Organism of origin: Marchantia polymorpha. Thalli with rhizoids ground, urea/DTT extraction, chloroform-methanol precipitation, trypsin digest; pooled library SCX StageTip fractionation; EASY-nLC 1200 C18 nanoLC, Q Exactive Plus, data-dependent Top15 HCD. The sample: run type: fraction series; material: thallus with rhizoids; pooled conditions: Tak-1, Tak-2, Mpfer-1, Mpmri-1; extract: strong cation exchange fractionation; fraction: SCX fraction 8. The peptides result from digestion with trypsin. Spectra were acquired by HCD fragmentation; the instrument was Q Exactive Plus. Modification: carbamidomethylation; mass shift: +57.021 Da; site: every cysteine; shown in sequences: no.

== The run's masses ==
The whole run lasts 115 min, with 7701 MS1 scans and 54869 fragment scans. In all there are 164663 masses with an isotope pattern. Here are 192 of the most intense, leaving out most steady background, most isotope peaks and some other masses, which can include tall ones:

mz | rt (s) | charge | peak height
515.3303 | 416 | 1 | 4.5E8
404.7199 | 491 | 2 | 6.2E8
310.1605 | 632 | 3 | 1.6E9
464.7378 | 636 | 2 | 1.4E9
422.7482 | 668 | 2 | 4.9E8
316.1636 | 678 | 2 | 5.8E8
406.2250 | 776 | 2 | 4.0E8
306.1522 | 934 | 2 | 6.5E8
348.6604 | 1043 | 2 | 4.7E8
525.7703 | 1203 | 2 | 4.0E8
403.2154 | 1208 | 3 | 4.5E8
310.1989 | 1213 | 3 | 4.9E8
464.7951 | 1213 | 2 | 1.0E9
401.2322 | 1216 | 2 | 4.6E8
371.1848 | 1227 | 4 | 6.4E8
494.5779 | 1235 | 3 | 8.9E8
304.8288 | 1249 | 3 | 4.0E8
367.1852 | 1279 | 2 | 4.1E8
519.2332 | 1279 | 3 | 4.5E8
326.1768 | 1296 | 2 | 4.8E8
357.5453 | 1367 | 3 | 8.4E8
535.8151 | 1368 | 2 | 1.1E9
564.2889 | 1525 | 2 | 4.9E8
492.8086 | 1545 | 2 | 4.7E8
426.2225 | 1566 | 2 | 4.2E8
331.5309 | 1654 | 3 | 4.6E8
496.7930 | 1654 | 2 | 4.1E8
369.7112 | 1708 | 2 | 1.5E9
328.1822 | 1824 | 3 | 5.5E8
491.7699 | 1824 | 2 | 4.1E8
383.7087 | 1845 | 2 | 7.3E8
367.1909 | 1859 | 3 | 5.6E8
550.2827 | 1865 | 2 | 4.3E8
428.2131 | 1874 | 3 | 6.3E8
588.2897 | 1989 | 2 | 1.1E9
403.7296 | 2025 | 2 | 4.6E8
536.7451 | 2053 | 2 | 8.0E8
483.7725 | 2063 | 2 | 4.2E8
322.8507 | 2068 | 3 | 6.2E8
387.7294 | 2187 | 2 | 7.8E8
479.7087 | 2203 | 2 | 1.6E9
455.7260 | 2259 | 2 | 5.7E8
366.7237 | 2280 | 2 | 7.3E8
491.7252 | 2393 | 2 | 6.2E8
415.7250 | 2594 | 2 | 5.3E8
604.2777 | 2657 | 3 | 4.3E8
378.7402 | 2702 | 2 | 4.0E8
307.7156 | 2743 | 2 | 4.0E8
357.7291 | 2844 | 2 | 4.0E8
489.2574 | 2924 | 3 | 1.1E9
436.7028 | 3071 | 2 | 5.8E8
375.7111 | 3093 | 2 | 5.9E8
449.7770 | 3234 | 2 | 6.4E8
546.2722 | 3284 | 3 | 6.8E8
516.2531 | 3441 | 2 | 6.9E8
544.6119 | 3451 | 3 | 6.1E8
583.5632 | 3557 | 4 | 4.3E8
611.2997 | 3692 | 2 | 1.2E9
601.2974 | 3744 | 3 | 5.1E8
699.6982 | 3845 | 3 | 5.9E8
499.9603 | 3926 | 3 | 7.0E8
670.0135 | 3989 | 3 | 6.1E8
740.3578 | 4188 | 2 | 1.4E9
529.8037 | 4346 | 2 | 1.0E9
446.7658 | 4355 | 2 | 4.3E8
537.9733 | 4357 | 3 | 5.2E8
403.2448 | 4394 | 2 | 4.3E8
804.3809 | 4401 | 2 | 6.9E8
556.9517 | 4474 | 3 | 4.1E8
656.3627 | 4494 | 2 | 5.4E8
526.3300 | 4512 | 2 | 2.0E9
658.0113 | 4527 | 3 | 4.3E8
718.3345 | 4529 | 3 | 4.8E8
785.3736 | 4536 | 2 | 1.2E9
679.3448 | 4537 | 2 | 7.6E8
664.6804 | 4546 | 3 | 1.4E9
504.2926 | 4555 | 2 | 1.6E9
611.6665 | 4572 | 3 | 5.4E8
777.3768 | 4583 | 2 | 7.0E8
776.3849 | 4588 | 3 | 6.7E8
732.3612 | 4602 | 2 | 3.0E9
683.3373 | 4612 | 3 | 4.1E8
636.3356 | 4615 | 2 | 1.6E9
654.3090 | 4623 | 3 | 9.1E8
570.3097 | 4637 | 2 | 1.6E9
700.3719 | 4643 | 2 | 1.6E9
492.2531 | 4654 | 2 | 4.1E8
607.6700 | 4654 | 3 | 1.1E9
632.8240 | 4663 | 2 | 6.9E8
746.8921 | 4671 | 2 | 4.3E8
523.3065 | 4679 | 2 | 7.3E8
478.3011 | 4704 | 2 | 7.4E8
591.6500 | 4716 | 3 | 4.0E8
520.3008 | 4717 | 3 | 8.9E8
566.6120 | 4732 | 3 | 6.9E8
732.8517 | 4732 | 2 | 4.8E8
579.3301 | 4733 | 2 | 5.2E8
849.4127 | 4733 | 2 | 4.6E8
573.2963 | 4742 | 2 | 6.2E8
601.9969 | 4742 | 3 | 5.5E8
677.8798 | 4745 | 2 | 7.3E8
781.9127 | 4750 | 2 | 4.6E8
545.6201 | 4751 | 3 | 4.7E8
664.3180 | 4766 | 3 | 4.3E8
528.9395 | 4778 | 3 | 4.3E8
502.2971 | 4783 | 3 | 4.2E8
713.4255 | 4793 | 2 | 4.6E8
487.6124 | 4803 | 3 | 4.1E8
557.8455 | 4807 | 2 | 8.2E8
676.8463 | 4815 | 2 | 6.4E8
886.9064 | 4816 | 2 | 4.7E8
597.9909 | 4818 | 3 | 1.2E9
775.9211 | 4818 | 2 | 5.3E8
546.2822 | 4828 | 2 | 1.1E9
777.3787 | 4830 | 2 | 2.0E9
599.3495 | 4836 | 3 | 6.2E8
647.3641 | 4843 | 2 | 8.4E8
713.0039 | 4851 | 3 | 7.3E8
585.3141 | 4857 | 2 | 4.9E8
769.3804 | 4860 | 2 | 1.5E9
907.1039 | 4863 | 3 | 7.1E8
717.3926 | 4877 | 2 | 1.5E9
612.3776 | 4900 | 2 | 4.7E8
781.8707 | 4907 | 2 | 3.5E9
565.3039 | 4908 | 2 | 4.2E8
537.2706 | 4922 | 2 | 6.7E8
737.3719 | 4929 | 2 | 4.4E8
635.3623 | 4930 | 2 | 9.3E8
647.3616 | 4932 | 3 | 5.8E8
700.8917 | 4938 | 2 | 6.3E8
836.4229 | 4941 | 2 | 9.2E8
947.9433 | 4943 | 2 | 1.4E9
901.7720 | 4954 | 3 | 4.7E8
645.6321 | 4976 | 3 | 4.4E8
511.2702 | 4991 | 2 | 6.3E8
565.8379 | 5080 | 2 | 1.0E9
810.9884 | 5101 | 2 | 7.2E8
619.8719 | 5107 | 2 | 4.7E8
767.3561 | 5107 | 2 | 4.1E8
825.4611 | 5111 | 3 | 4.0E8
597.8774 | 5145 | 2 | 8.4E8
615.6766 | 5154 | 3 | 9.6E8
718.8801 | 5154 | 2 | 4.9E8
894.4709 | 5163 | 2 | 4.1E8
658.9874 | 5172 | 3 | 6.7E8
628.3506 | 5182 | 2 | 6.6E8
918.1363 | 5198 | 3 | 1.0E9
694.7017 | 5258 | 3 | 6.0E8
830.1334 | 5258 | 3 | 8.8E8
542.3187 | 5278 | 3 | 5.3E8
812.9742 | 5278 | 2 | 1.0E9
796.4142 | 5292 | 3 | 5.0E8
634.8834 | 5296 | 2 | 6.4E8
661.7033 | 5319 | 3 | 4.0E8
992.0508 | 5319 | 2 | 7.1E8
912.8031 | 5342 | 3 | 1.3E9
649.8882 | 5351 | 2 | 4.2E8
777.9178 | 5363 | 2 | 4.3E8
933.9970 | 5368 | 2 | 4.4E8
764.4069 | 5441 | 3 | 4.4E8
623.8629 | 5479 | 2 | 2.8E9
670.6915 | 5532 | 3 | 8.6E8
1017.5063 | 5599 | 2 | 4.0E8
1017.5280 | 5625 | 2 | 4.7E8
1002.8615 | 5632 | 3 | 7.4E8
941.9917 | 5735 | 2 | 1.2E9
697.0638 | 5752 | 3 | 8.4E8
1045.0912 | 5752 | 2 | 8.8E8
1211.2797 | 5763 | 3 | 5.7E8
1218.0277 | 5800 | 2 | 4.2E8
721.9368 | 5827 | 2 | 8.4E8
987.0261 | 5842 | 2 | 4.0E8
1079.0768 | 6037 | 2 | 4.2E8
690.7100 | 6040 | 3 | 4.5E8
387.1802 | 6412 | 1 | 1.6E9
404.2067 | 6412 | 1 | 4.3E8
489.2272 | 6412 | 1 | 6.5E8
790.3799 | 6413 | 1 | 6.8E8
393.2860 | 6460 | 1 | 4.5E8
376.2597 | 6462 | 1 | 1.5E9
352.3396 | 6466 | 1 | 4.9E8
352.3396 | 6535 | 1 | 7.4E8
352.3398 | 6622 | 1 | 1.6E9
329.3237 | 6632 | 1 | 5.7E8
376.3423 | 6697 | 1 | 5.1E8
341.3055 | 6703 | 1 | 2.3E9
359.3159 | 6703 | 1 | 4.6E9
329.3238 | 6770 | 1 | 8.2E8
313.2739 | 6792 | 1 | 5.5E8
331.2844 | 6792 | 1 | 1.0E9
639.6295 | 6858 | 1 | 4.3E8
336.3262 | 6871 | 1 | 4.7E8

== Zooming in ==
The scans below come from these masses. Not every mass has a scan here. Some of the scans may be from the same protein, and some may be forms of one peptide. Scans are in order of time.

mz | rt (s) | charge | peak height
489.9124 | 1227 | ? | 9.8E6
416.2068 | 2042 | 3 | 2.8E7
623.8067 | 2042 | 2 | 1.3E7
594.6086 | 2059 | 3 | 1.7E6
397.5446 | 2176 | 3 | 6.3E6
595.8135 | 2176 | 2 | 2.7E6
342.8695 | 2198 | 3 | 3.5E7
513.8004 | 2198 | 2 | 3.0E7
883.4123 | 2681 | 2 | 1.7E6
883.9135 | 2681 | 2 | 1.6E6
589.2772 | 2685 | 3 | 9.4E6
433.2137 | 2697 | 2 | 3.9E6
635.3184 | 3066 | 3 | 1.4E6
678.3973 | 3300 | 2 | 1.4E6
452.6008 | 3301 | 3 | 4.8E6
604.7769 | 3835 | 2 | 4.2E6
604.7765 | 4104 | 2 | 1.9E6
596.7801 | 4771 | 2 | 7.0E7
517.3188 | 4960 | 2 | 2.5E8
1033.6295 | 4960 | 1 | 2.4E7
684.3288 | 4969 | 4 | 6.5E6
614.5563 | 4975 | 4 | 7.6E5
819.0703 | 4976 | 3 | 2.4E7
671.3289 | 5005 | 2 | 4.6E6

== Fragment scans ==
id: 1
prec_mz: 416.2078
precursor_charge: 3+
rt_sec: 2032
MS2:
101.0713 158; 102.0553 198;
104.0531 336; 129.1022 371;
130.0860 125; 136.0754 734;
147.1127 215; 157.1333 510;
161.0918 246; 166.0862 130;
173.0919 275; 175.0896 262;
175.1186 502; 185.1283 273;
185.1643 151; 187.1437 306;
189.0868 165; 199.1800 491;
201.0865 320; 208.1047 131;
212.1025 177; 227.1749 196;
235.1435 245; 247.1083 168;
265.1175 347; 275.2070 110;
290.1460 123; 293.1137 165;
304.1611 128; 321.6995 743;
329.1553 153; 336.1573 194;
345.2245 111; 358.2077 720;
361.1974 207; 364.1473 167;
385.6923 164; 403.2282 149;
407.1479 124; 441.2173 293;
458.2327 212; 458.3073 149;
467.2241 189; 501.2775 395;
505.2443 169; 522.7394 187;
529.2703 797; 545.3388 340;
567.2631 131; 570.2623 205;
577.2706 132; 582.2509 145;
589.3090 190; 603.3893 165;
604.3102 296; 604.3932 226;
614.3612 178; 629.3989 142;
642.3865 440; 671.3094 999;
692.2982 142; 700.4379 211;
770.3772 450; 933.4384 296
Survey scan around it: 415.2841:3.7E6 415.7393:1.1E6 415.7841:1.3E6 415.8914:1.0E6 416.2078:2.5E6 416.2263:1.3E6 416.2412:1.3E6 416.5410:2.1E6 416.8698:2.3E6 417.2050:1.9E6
Call: LAEYVTEHER - 99%
Peaks accounted for: y5 671.3094, immonium Y 136.0754, a2 157.1333, y1 175.1186, y6 770.3772, y7 933.4384, y3 441.2173, b2 185.1283, y4 570.2623, immonium E 102.0553, y5++ 336.1573, y7++ 467.2241, y8-H2O++ 522.7394, int. AEY 364.1473, y6++ 385.6923, y9++ 567.2631, y2 304.1611

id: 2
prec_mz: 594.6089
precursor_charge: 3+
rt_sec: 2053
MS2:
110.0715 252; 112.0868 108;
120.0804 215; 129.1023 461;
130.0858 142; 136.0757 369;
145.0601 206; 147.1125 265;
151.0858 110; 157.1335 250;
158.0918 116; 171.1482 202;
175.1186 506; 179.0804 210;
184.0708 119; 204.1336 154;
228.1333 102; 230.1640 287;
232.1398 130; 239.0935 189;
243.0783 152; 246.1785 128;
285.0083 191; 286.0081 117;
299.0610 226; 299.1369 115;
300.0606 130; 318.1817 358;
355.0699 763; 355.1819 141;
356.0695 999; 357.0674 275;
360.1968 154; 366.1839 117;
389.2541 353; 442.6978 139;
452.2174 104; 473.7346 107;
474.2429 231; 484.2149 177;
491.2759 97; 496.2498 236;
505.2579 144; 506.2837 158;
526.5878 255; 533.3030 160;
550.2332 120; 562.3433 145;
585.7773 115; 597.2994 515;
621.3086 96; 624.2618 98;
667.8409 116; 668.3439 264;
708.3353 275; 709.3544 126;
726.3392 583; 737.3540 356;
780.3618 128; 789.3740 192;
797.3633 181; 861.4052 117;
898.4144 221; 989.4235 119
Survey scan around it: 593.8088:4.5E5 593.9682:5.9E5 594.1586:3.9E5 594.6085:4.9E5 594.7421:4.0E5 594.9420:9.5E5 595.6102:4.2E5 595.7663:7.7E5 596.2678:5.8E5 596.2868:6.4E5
Call: VQDHSGIM[+15.9949]TAETGTYR - 99%
Peaks accounted for: y6 726.3392, y5 597.2994, y1 175.1186, immonium Y 136.0757, b7 737.3540, y6-H2O 708.3353, immonium H 110.0715, y4 496.2498, y8 898.4144, b9-H2O++ 484.2149, b8++ 442.6978, a7 709.3544, y1-NH3 158.0918, immonium R-NH3 112.0868, b2 228.1333

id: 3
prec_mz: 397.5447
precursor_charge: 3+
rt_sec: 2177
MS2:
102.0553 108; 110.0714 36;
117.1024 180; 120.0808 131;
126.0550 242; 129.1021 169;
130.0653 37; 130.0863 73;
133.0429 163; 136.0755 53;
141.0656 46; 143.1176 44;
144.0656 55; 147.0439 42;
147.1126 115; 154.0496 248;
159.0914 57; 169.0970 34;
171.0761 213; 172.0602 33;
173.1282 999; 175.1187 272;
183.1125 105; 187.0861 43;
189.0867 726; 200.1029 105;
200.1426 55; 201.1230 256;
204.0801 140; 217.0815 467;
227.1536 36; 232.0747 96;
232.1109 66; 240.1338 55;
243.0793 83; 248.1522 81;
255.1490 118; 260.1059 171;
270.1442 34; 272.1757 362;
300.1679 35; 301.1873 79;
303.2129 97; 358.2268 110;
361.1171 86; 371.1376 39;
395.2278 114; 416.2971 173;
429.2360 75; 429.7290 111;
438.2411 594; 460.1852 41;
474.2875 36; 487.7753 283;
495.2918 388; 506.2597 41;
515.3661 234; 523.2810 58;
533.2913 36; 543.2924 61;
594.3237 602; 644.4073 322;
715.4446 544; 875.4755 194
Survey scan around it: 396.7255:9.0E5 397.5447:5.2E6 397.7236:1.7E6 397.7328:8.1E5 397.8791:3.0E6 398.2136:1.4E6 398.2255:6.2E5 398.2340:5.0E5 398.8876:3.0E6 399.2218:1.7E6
Call: SEVCAEVLKR - 99%
Peaks accounted for: a2 189.0867, y7++ 438.2411, y6 715.4446, b2 217.0815, y5 644.4073, y8++ 487.7753, y1 175.1187, y4 515.3661, y7 875.4755, y3 416.2971, int. VC 260.1059, immonium C(cam) 133.0429, int. CA-CO 204.0801, y7-NH3++ 429.7290, y6++ 358.2268, immonium E 102.0553, y2 303.2129, int. CA 232.0747, int. CAE 361.1171, y7-H2O++ 429.2360, int. VC-CO 232.1109, y9-H2O++ 543.2924, int. EVCA 460.1852

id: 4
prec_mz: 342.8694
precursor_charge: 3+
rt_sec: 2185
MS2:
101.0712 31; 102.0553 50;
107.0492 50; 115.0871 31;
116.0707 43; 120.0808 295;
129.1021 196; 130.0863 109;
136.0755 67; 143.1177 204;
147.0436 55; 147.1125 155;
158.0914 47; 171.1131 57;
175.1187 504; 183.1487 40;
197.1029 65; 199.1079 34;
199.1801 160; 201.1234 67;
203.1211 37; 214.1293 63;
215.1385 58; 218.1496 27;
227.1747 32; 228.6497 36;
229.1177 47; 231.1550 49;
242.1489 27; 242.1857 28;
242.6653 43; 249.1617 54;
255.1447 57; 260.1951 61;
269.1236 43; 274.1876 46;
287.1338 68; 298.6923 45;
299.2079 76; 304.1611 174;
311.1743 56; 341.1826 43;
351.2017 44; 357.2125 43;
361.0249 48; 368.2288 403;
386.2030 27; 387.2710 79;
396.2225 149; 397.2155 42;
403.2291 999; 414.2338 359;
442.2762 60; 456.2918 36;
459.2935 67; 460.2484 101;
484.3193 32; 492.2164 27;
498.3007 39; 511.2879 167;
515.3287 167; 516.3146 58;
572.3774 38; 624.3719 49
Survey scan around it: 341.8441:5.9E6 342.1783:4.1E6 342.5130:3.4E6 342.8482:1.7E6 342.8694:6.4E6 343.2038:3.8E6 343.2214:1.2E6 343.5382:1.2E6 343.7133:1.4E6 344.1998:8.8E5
Call: KLGDPIVER - 99%
Peaks accounted for: y3 403.2291, y1 175.1187, b4 414.2338, int. LG-CO 143.1177, y2 304.1611, b5 511.2879, b4-H2O 396.2225, b3 299.2079, y2-NH3 287.1338, int. VE-CO 201.1234, y4 516.3146, int. LG 171.1131, immonium E 102.0553, b6 624.3719, y1-NH3 158.0914, int. VE 229.1177, y4-H2O 498.3007, b4-NH3++ 199.1079, b2 242.1857, y3-NH3 386.2030

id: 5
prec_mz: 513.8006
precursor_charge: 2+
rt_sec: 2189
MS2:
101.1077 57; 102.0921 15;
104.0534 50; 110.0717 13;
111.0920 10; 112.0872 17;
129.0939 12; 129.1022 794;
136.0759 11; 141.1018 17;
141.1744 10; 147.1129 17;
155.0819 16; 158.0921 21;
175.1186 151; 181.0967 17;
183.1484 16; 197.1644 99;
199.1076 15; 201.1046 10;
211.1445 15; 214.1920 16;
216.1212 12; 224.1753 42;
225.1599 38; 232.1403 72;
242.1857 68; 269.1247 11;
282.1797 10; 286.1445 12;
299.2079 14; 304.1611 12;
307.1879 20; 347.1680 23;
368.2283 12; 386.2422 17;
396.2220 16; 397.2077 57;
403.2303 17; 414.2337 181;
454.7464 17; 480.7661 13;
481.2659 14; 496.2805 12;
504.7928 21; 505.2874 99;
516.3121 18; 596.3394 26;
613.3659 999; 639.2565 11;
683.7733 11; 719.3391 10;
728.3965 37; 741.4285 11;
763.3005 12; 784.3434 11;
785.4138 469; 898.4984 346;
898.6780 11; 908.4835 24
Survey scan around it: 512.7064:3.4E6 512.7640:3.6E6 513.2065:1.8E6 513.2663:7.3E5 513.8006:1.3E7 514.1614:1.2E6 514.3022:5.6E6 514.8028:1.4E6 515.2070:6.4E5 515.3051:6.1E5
Same neutral mass as scan 4, in a different charge state and at about the same time. Recurring here: scan 4's b2, b3, b4, y1, y2, y3 and y4.
Call: KLGDPIVER - 99%
Peaks accounted for: y5 613.3659, y7 785.4138, y8 898.4984, b4 414.2337, y1 175.1186, precursor-NH3++ 505.2874, b2 242.1857, a1 101.1077, b4-NH3 397.2077, b2-H2O 224.1753, b2-NH3 225.1599, y6 728.3965, y5-NH3 596.3394, y1-NH3 158.0921, precursor-H2O++ 504.7928, y5++ 307.1879, y4 516.3121, y3 403.2303, immonium R-NH3 112.0872, a4 386.2422, b4-H2O 396.2220, int. PI-CO 183.1484, a2 214.1920, b4-NH3++ 199.1076, int. PI 211.1445, b3 299.2079, y2 304.1611, b3-NH3 282.1797

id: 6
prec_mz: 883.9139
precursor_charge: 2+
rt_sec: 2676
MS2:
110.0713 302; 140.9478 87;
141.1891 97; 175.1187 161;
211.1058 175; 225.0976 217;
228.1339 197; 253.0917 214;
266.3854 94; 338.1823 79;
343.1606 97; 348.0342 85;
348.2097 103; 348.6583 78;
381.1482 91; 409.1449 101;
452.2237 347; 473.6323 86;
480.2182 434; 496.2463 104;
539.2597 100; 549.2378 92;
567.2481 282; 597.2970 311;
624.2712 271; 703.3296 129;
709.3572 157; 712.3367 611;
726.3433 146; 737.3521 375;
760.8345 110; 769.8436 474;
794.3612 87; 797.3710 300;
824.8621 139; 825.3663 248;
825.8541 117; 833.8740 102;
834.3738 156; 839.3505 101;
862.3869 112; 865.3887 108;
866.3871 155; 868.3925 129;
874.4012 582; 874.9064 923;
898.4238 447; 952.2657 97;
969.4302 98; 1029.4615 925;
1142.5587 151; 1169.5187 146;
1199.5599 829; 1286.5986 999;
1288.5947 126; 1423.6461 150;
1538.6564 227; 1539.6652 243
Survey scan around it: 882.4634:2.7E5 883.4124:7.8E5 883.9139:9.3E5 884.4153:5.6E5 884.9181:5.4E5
Call: VQDHSGIMTAETGTYR as its M+1 isotope - 99%
Peaks accounted for: y12 1286.5986, y9 1029.4615, precursor-NH3++ 874.9064, y11 1199.5599, y13++ 712.3367, precursor-H2O++ 874.4012, y14++ 769.8436, y8 898.4238, b4 480.2182, b7 737.3521, a4 452.2237, y5 597.2970, immonium H 110.0713, y7 797.3710, b5 567.2481, b6 624.2712, y15-NH3++ 825.3663, int. HS 225.0976, int. DH 253.0917, b2 228.1339, b2-NH3 211.1058, y1 175.1187, a7 709.3572, y15++ iso1 834.3738, y10 1142.5587, y13 1423.6461, b11 1169.5187, y6 726.3433, y15-H2O++ 824.8621, b8 868.3925, y13-H2O++ 703.3296, y14-H2O++ 760.8345, y4 496.2463, y15++ 833.8740, b9 969.4302, b3 343.1606, b5-H2O 549.2378, int. QDH 381.1482, y2 338.1823

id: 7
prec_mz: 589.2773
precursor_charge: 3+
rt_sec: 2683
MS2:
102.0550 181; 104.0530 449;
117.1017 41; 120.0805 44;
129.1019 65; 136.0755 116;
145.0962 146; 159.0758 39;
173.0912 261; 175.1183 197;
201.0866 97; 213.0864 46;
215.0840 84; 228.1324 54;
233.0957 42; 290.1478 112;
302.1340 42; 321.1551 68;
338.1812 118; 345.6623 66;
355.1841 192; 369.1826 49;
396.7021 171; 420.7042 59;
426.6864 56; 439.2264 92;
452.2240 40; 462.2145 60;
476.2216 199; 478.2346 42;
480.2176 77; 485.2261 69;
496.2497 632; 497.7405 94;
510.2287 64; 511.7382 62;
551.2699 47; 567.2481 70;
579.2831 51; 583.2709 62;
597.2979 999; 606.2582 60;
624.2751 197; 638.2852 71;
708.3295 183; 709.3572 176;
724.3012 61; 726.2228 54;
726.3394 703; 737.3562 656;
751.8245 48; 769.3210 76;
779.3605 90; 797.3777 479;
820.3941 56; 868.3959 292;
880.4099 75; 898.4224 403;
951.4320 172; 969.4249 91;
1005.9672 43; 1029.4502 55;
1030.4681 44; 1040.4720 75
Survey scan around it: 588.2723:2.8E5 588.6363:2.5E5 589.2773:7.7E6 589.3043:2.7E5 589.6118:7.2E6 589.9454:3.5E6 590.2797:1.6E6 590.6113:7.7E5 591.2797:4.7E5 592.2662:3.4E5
Compared with scan 2, the neutral mass is about 15.99 Da lighter. Shared peaks include that scan's b2, b7, y1, y4, y5, y6 and y8.
Call: VQDHSGIMTAETGTYR - 99%
Peaks accounted for: y5 597.2979, y6 726.3394, b7 737.3562, y4 496.2497, y7 797.3777, immonium M 104.0530, y8 898.4224, b8 868.3959, int. TA 173.0912, b9-H2O++ 476.2216, y1 175.1183, b6 624.2751, y6-H2O 708.3295, immonium E 102.0550, a7 709.3572, b9-H2O 951.4320, int. TA-CO 145.0962, y2 338.1812, immonium Y 136.0755, y5-H2O++ 290.1478, int. AE 201.0866, y3 439.2264, y7-H2O 779.3605, int. MT-H2O 215.0840, b4 480.2176, b10 1040.4720, y8-H2O 880.4099, b5 567.2481, b9++ 485.2261, y2-NH3 321.1551, b10-H2O++ 511.7382, precursor-H2O+++ 583.2709, b4-H2O 462.2145, b6-H2O 606.2582, y9 1029.4502, b2 228.1324, y5-H2O 579.2831, b7++ 369.1826, int. TAE 302.1340, int. MT 233.0957, y4-H2O 478.2346, a4 452.2240, int. TG 159.0758

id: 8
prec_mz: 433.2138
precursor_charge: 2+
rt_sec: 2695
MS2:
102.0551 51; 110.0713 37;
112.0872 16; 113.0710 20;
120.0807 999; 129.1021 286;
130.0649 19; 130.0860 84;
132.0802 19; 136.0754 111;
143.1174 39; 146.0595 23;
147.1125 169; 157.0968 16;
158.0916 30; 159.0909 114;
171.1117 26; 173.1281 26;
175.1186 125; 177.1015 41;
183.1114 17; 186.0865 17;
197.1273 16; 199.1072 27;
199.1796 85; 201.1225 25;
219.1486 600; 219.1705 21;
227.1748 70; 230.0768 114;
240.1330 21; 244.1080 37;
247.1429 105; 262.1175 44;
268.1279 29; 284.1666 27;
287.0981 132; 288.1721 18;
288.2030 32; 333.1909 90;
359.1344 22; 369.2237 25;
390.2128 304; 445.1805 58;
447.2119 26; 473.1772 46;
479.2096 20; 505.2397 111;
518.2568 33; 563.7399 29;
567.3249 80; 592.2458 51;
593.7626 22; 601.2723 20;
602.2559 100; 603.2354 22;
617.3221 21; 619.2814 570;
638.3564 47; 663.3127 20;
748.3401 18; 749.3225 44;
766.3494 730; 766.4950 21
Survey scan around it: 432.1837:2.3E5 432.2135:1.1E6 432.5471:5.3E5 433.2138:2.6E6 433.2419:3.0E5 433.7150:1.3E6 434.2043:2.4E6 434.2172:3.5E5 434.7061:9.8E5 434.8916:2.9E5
Call: VFNDGWK - 99%
Peaks accounted for: immonium F 120.0807, y6 766.3494, a2 219.1486, y5 619.2814, y3 390.2128, y1-H2O 129.1021, y1 147.1125, int. NDG 287.0981, int. ND 230.0768, immonium W 159.0909, y4 505.2397, b2 247.1429, y5-NH3 602.2559, y2 333.1909, y1-NH3 130.0860, int. NDGW 473.1772, int. FN 262.1175, y6-NH3 749.3225, int. GW 244.1080, int. DGW 359.1344, y5-H2O 601.2723, y6-H2O 748.3401

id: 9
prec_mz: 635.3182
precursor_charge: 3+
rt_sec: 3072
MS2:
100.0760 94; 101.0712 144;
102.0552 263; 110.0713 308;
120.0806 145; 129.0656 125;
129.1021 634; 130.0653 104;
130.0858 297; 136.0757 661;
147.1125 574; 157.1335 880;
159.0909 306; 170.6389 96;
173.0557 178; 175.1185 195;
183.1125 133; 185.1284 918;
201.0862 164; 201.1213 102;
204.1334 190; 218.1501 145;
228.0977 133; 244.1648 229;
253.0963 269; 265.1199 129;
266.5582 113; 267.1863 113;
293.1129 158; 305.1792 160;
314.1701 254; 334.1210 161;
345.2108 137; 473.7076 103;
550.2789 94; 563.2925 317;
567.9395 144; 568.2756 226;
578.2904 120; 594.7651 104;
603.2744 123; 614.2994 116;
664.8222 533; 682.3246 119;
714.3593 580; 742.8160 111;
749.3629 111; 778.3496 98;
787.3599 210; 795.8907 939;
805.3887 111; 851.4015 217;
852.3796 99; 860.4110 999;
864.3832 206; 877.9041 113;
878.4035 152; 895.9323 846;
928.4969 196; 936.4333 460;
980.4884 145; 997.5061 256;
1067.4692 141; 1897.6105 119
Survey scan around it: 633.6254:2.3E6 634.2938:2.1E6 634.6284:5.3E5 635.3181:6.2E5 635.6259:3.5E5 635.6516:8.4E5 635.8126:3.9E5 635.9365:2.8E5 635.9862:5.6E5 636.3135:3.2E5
Relative to scan 1, this peptide measures about 657.33 Da heavier. Shared peaks include that scan's b2. Moved by the same mass, divided by the ion's charge: scan 1's y5++ to 664.8222 (y11++ here), y6++ to 714.3593 (y12++ here), y7++ to 795.8907 (y13++ here), y9++ to 895.9323 (y15++ here).
Call: LAEYVTEHEREELSAK - 98%
Peaks accounted for: y14++ 860.4110, y13++ 795.8907, b2 185.1284, a2 157.1335, y15++ 895.9323, immonium Y 136.0757, y1-H2O 129.1021, y12++ 714.3593, y1 147.1125, y11++ 664.8222, immonium H 110.0713, y1-NH3 130.0858, immonium E 102.0552, b3 314.1701, y14-H2O++ 851.4015, int. AE 201.0862, y3 305.1792, int. EY 293.1129, y2 218.1501, int. EY-CO 265.1199, y10++ 614.2994, y2-NH3 201.1213

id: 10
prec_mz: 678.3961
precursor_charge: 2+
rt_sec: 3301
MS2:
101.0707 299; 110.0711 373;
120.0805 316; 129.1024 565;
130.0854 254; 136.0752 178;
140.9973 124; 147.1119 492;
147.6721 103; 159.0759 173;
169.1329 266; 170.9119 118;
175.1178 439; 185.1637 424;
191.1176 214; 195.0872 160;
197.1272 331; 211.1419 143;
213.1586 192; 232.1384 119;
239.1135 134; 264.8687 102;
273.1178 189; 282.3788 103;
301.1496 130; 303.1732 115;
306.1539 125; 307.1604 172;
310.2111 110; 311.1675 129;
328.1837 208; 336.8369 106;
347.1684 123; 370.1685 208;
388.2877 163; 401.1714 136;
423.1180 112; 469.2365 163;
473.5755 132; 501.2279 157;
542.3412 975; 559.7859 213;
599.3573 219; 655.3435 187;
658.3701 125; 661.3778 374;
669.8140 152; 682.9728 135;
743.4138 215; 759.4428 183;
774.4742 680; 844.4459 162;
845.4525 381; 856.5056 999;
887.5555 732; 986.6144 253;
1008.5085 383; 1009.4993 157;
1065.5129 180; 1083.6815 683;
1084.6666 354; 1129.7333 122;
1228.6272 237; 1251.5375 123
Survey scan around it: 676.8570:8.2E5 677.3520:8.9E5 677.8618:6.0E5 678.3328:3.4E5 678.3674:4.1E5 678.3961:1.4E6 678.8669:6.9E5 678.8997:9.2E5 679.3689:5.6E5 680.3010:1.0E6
Call: ASNPVLLSADIKK - 99%
Peaks accounted for: y10++ 542.3412, y8 887.5555, y10 1083.6815, y7 774.4742, y1-H2O 129.1024, y1 147.1119, y6 661.3778, y1-NH3 130.0854, y9 986.6144, y11++ 599.3573, b4 370.1685, b3 273.1178, b2 159.0759, b5 469.2365, y3 388.2877, int. NPV 311.1675, int. PVL 310.2111
Another precursor seems to contribute: KGDEAPPQVFLR (2+, m/z 678.87): y1 175.1178, b3 301.1496, b5 501.2279, y6 759.4428, y11 1228.6272

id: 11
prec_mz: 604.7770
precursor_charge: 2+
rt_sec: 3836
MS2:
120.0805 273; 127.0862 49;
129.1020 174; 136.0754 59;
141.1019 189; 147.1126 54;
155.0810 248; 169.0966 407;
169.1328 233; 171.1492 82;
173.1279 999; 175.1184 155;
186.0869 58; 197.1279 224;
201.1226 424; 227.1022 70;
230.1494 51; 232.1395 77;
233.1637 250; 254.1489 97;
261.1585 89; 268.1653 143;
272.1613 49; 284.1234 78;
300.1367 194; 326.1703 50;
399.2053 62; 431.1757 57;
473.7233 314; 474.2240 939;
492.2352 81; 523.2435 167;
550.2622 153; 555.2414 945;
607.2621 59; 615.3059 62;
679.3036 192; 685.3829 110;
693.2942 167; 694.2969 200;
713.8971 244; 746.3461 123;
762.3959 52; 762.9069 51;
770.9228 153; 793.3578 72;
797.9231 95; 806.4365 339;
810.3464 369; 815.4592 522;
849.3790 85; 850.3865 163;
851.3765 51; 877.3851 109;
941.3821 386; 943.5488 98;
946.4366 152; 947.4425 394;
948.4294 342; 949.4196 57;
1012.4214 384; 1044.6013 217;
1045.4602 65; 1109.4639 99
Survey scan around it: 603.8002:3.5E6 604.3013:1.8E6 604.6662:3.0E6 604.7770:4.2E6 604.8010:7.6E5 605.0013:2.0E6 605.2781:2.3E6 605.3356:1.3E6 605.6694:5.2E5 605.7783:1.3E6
Call: VPAMMELM[+15.9949]DR - 99%
Peaks accounted for: y9++ 555.2414, y7 941.3821, y8 1012.4214, y6 810.3464, y8-CH4SO 948.4294, a2 169.1328, b2 197.1279, int. PAM 300.1367, y5 679.3036, y9-CH4SO++ 523.2435, y1 175.1184, y4 550.2622, b3 268.1653, y6-CH4SO 746.3461, y7-CH4SO 877.3851, y9 1109.4639, y5-CH4SO 615.3059, b4 399.2053, int. PAMM 431.1757

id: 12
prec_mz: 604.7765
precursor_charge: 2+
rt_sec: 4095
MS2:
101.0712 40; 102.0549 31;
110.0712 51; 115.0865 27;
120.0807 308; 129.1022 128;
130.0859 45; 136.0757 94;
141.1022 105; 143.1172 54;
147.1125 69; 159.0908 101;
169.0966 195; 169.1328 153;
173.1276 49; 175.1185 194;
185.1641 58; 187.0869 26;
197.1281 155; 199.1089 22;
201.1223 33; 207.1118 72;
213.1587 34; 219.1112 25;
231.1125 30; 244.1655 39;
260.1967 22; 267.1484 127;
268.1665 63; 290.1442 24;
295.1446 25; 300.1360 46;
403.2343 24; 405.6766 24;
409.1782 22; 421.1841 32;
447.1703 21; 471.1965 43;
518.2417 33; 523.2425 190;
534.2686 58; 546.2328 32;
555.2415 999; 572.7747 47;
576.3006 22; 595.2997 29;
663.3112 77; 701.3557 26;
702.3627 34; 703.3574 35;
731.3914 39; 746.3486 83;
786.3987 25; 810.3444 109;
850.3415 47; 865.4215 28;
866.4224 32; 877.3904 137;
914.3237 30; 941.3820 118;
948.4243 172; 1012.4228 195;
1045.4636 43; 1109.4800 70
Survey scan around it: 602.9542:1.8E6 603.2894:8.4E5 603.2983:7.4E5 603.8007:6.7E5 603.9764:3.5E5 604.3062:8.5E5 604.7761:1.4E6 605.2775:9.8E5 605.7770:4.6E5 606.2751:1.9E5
Same precursor as scan 11, but 4 min later. A modification may sit on another residue here, which would move the fragments between the two sites. Shared peaks include scan 11's b2, b3, y1, y6, y7, y8, y9 and y9++.
Call: VPAMM[+15.9949]ELMDR - 99%
Peaks accounted for: y9++ 555.2415, y8 1012.4228, int. PA 169.0966, y1 175.1185, y9-CH4SO++ 523.2425, y8-CH4SO 948.4243, b2 197.1281, a2 169.1328, y7-CH4SO 877.3904, y7 941.3820, y6 810.3444, int. PA-CO 141.1022, y6-CH4SO 746.3486, y5 663.3112, y9 1109.4800, b3 268.1665, y4 534.2686, precursor-CH4SO++ 572.7747, int. PAM 300.1360, y7++ 471.1965, y3 421.1841, immonium E 102.0549, y2 290.1442, y6++ 405.6766, int. PAMM[+15.9949] 447.1703

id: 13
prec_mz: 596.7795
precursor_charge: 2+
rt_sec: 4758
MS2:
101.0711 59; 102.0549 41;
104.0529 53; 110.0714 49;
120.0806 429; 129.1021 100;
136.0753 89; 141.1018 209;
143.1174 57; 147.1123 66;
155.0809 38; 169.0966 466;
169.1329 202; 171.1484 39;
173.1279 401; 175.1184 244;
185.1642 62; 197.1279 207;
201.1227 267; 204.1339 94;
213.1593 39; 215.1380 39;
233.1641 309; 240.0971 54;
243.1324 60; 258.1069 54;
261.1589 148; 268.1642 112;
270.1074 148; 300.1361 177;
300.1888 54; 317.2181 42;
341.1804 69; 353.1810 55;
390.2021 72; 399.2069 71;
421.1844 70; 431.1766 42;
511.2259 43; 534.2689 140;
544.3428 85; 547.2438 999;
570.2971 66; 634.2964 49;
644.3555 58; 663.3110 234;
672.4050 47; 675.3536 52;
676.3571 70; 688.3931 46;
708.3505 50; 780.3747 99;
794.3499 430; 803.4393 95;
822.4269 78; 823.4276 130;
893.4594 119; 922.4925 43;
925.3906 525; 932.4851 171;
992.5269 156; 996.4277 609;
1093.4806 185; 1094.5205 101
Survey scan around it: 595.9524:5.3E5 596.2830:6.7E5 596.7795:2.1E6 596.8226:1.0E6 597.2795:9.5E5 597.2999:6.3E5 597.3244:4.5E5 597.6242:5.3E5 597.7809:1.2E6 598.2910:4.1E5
Compared with scan 12, the neutral mass is about 15.99 Da lighter. The peaks in common include that scan's b2, b3, y1, y3, y4 and y5. Moved by the same mass, divided by the ion's charge: that scan's y6 to 794.3499, y7 to 925.3906, y8 to 996.4277, y9 to 1093.4806, y9++ to 547.2438.
Call: VPAMMELMDR - 99%
Peaks accounted for: y9++ 547.2438, y8 996.4277, y7 925.3906, int. PA 169.0966, y6 794.3499, y1 175.1184, y5 663.3110, int. PA-CO 141.1018, b2 197.1279, a2 169.1329, y9 1093.4806, int. PAM 300.1361, y4 534.2689, b3 268.1642, b4 399.2069, y3 421.1844, int. EL 243.1324, immonium M 104.0529, int. PAMM 431.1766, immonium E 102.0549, int. EL-CO 215.1380

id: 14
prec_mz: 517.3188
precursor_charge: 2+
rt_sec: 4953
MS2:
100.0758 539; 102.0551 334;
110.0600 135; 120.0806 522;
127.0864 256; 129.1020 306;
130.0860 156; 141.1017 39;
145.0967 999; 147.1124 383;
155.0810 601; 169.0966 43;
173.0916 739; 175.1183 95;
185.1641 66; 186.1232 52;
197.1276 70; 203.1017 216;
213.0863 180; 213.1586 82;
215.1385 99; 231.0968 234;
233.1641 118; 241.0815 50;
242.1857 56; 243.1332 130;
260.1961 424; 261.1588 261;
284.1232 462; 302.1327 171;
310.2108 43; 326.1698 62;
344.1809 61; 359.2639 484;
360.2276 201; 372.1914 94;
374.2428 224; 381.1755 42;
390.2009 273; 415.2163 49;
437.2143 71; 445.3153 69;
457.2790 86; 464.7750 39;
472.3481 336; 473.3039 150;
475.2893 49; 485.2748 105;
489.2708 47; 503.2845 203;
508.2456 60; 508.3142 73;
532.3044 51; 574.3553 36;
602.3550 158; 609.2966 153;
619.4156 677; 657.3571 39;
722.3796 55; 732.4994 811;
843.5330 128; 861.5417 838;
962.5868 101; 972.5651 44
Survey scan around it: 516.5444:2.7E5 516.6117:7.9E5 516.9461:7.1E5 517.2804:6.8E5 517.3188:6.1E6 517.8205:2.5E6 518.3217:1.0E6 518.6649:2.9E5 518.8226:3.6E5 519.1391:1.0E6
Call: ATELFIVLK - 99%
Peaks accounted for: a2 145.0967, y7 861.5417, y6 732.4994, b2 173.0916, y5 619.4156, b2-H2O 155.0810, immonium F 120.0806, y3 359.2639, b3-H2O 284.1232, y2 260.1961, y1 147.1124, y4 472.3481, immonium E 102.0551, y1-H2O 129.1020, int. ELF 390.2009, int. LF 261.1588, int. TE 231.0968, int. LFI 374.2428, int. TE-CO 203.1017, int. ELFI 503.2845, int. FIV 360.2276, int. TE-H2O 213.0863, b3 302.1327, y1-NH3 130.0860, int. EL 243.1332, y7-H2O 843.5330, int. LF-CO 233.1641, y8 962.5868, int. EL-CO 215.1385, int. ELF-H2O 372.1914, int. IV 213.1586, precursor-H2O++ 508.3142, int. IV-CO 185.1641, int. TEL-H2O 326.1698, int. TEL 344.1809, y2-H2O 242.1857, b4 415.2163, y5++ 310.2108, b6-H2O 657.3571

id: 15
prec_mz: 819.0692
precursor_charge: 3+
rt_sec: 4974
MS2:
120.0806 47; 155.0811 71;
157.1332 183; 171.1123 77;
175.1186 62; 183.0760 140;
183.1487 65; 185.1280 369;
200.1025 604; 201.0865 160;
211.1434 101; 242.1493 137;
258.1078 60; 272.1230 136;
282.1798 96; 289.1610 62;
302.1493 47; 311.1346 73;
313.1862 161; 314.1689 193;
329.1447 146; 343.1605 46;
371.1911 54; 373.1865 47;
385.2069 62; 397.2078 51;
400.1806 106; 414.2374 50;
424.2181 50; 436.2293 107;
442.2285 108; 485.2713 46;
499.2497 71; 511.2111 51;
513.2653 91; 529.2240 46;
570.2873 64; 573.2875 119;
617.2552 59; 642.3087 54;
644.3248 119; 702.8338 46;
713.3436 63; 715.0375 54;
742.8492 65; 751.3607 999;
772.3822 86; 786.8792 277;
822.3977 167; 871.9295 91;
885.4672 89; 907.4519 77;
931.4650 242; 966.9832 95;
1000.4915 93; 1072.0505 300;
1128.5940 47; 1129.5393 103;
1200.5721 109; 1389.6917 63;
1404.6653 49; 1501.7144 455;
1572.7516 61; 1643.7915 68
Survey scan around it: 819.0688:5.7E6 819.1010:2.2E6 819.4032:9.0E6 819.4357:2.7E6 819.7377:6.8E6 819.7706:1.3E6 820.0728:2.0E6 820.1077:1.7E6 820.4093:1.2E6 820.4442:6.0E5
Call: LAEAGAEAVAAPGFAEDLQAHFNR - 99%
Peaks accounted for: y13++ 751.3607, int. QA 200.1025, y13 1501.7144, b2 185.1280, y14++ 786.8792, b3 314.1689, a2 157.1332, y15++ 822.3977, int. LQA 313.1862, int. AE 201.0865, int. AEAG 329.1447, int. AE-H2O 183.0760, int. LQ 242.1493, int. AEA 272.1230, y5 644.3248, y4 573.2875, y10 1200.5721, b5 442.2285, y3 436.2293, y9 1129.5393, y8 1000.4915, y16++ 871.9295, b6 513.2653, y7 885.4672, y6 772.3822, y17++ 907.4519, int. AV 171.1123, int. PG 155.0811, y15 1643.7915, y13-NH3++ 742.8492, b8 713.3436, y2 289.1610, y1 175.1186, b4 385.2069, y14 1572.7516, int. EAG 258.1078, int. PGFAED 617.2552, int. AEAV 371.1911, b7 642.3087, b5-H2O 424.2181, y12 1404.6653, int. APGF 373.1865, int. PGF 302.1493, immonium F 120.0806, a6 485.2713, y12++ 702.8338

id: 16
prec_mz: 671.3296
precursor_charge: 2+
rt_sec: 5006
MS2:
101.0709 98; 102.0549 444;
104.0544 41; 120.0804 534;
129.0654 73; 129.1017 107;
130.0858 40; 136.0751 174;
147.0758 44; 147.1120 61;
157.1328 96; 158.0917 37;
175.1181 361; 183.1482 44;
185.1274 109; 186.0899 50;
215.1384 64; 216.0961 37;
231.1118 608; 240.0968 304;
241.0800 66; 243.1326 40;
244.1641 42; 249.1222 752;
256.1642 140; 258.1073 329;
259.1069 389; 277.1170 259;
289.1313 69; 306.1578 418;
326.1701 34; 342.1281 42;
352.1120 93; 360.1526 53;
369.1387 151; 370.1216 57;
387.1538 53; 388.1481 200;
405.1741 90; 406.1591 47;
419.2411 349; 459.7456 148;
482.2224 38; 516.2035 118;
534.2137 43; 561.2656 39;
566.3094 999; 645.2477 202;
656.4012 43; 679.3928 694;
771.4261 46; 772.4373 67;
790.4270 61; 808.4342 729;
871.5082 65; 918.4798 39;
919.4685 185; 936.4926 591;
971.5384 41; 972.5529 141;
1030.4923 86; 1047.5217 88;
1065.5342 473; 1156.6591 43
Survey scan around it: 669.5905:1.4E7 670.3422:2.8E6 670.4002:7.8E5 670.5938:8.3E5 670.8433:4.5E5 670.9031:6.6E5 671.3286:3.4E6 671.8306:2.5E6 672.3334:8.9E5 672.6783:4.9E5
Call: EFEQEIFIMR - 99%
Peaks accounted for: y4 566.3094, a2 249.1222, y6 808.4342, y5 679.3928, y7 936.4926, immonium F 120.0804, y8 1065.5342, a1 102.0549, y2 306.1578, b2-H2O 259.1069, y1 175.1181, y3 419.2411, int. EQ 258.1073, int. EQ-H2O 240.0968, b2 277.1170, b5-H2O 645.2477, b3-H2O 388.1481, y7-NH3 919.4685, y7-H2O++ 459.7456, b4-H2O 516.2035, immonium Q 101.0709, int. FEQ 405.1741, y8-H2O 1047.5217, y2-NH3 289.1313, int. EI-CO 215.1384, y6-H2O 790.4270, b3 406.1591, b4 534.2137, immonium M 104.0544, int. EI 243.1326, y7-H2O 918.4798, y1-NH3 158.0917

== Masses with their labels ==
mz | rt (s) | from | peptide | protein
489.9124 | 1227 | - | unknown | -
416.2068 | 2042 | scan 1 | LAEYVTEHER | Uncharacterized protein (A0A176VHK3)
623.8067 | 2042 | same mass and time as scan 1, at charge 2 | LAEYVTEHER | Uncharacterized protein (A0A176VHK3)
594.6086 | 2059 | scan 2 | VQDHSGIM[+15.9949]TAETGTYR | non-specific serine/threonine protein kinase (A0A176VD59)
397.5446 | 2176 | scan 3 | SEVCAEVLKR | non-specific serine/threonine protein kinase (A0A176VD59)
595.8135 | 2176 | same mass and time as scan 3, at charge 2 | SEVCAEVLKR | non-specific serine/threonine protein kinase (A0A176VD59)
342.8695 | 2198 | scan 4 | KLGDPIVER | Uncharacterized protein (A0A176VHK3)
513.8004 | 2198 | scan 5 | KLGDPIVER | Uncharacterized protein (A0A176VHK3)
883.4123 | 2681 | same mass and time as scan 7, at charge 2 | VQDHSGIMTAETGTYR | non-specific serine/threonine protein kinase (A0A176VD59)
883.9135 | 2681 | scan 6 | VQDHSGIMTAETGTYR as its M+1 isotope | non-specific serine/threonine protein kinase (A0A176VD59)
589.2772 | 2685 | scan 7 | VQDHSGIMTAETGTYR | non-specific serine/threonine protein kinase (A0A176VD59)
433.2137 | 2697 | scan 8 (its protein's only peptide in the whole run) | VFNDGWK | UTP-monosaccharide-1-phosphate uridylyltransferase (A0A176WJ05) (rests on one peptide)
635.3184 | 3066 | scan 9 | LAEYVTEHEREELSAK | Uncharacterized protein (A0A176VHK3)
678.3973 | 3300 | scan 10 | ASNPVLLSADIKK | Uncharacterized protein (A0A176VHK3)
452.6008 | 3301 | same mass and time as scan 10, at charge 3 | ASNPVLLSADIKK | Uncharacterized protein (A0A176VHK3)
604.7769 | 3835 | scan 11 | VPAMMELM[+15.9949]DR | Uncharacterized protein (A0A176VHK3)
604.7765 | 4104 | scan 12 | VPAMM[+15.9949]ELMDR | Uncharacterized protein (A0A176VHK3)
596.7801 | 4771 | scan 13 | VPAMMELMDR | Uncharacterized protein (A0A176VHK3)
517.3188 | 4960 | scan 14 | ATELFIVLK | Cupin type-1 domain-containing protein (A0A176WNE0)
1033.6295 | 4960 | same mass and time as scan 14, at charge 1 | ATELFIVLK | Cupin type-1 domain-containing protein (A0A176WNE0)
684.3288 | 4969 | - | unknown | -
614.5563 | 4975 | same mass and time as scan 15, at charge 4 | LAEAGAEAVAAPGFAEDLQAHFNR | non-specific serine/threonine protein kinase (A0A176VD59)
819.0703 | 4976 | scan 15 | LAEAGAEAVAAPGFAEDLQAHFNR | non-specific serine/threonine protein kinase (A0A176VD59)
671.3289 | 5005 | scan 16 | EFEQEIFIMR | non-specific serine/threonine protein kinase (A0A176VD59)

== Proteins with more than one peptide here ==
- Scans 1, 4, 5, 9, 10, 11, 12 and 13: 5 peptides of Uncharacterized protein (AXG93_209s1180, A0A176VHK3). These scans cover residues 638-653, 682-690, 698-707 and 757-769 of its 842 residues.
- Scans 2, 3, 6, 7, 15 and 16: 4 peptides of non-specific serine/threonine protein kinase (AXG93_163s1400, A0A176VD59). These scans cover residues 31-64, 358-367 and 462-477 of its 600 residues.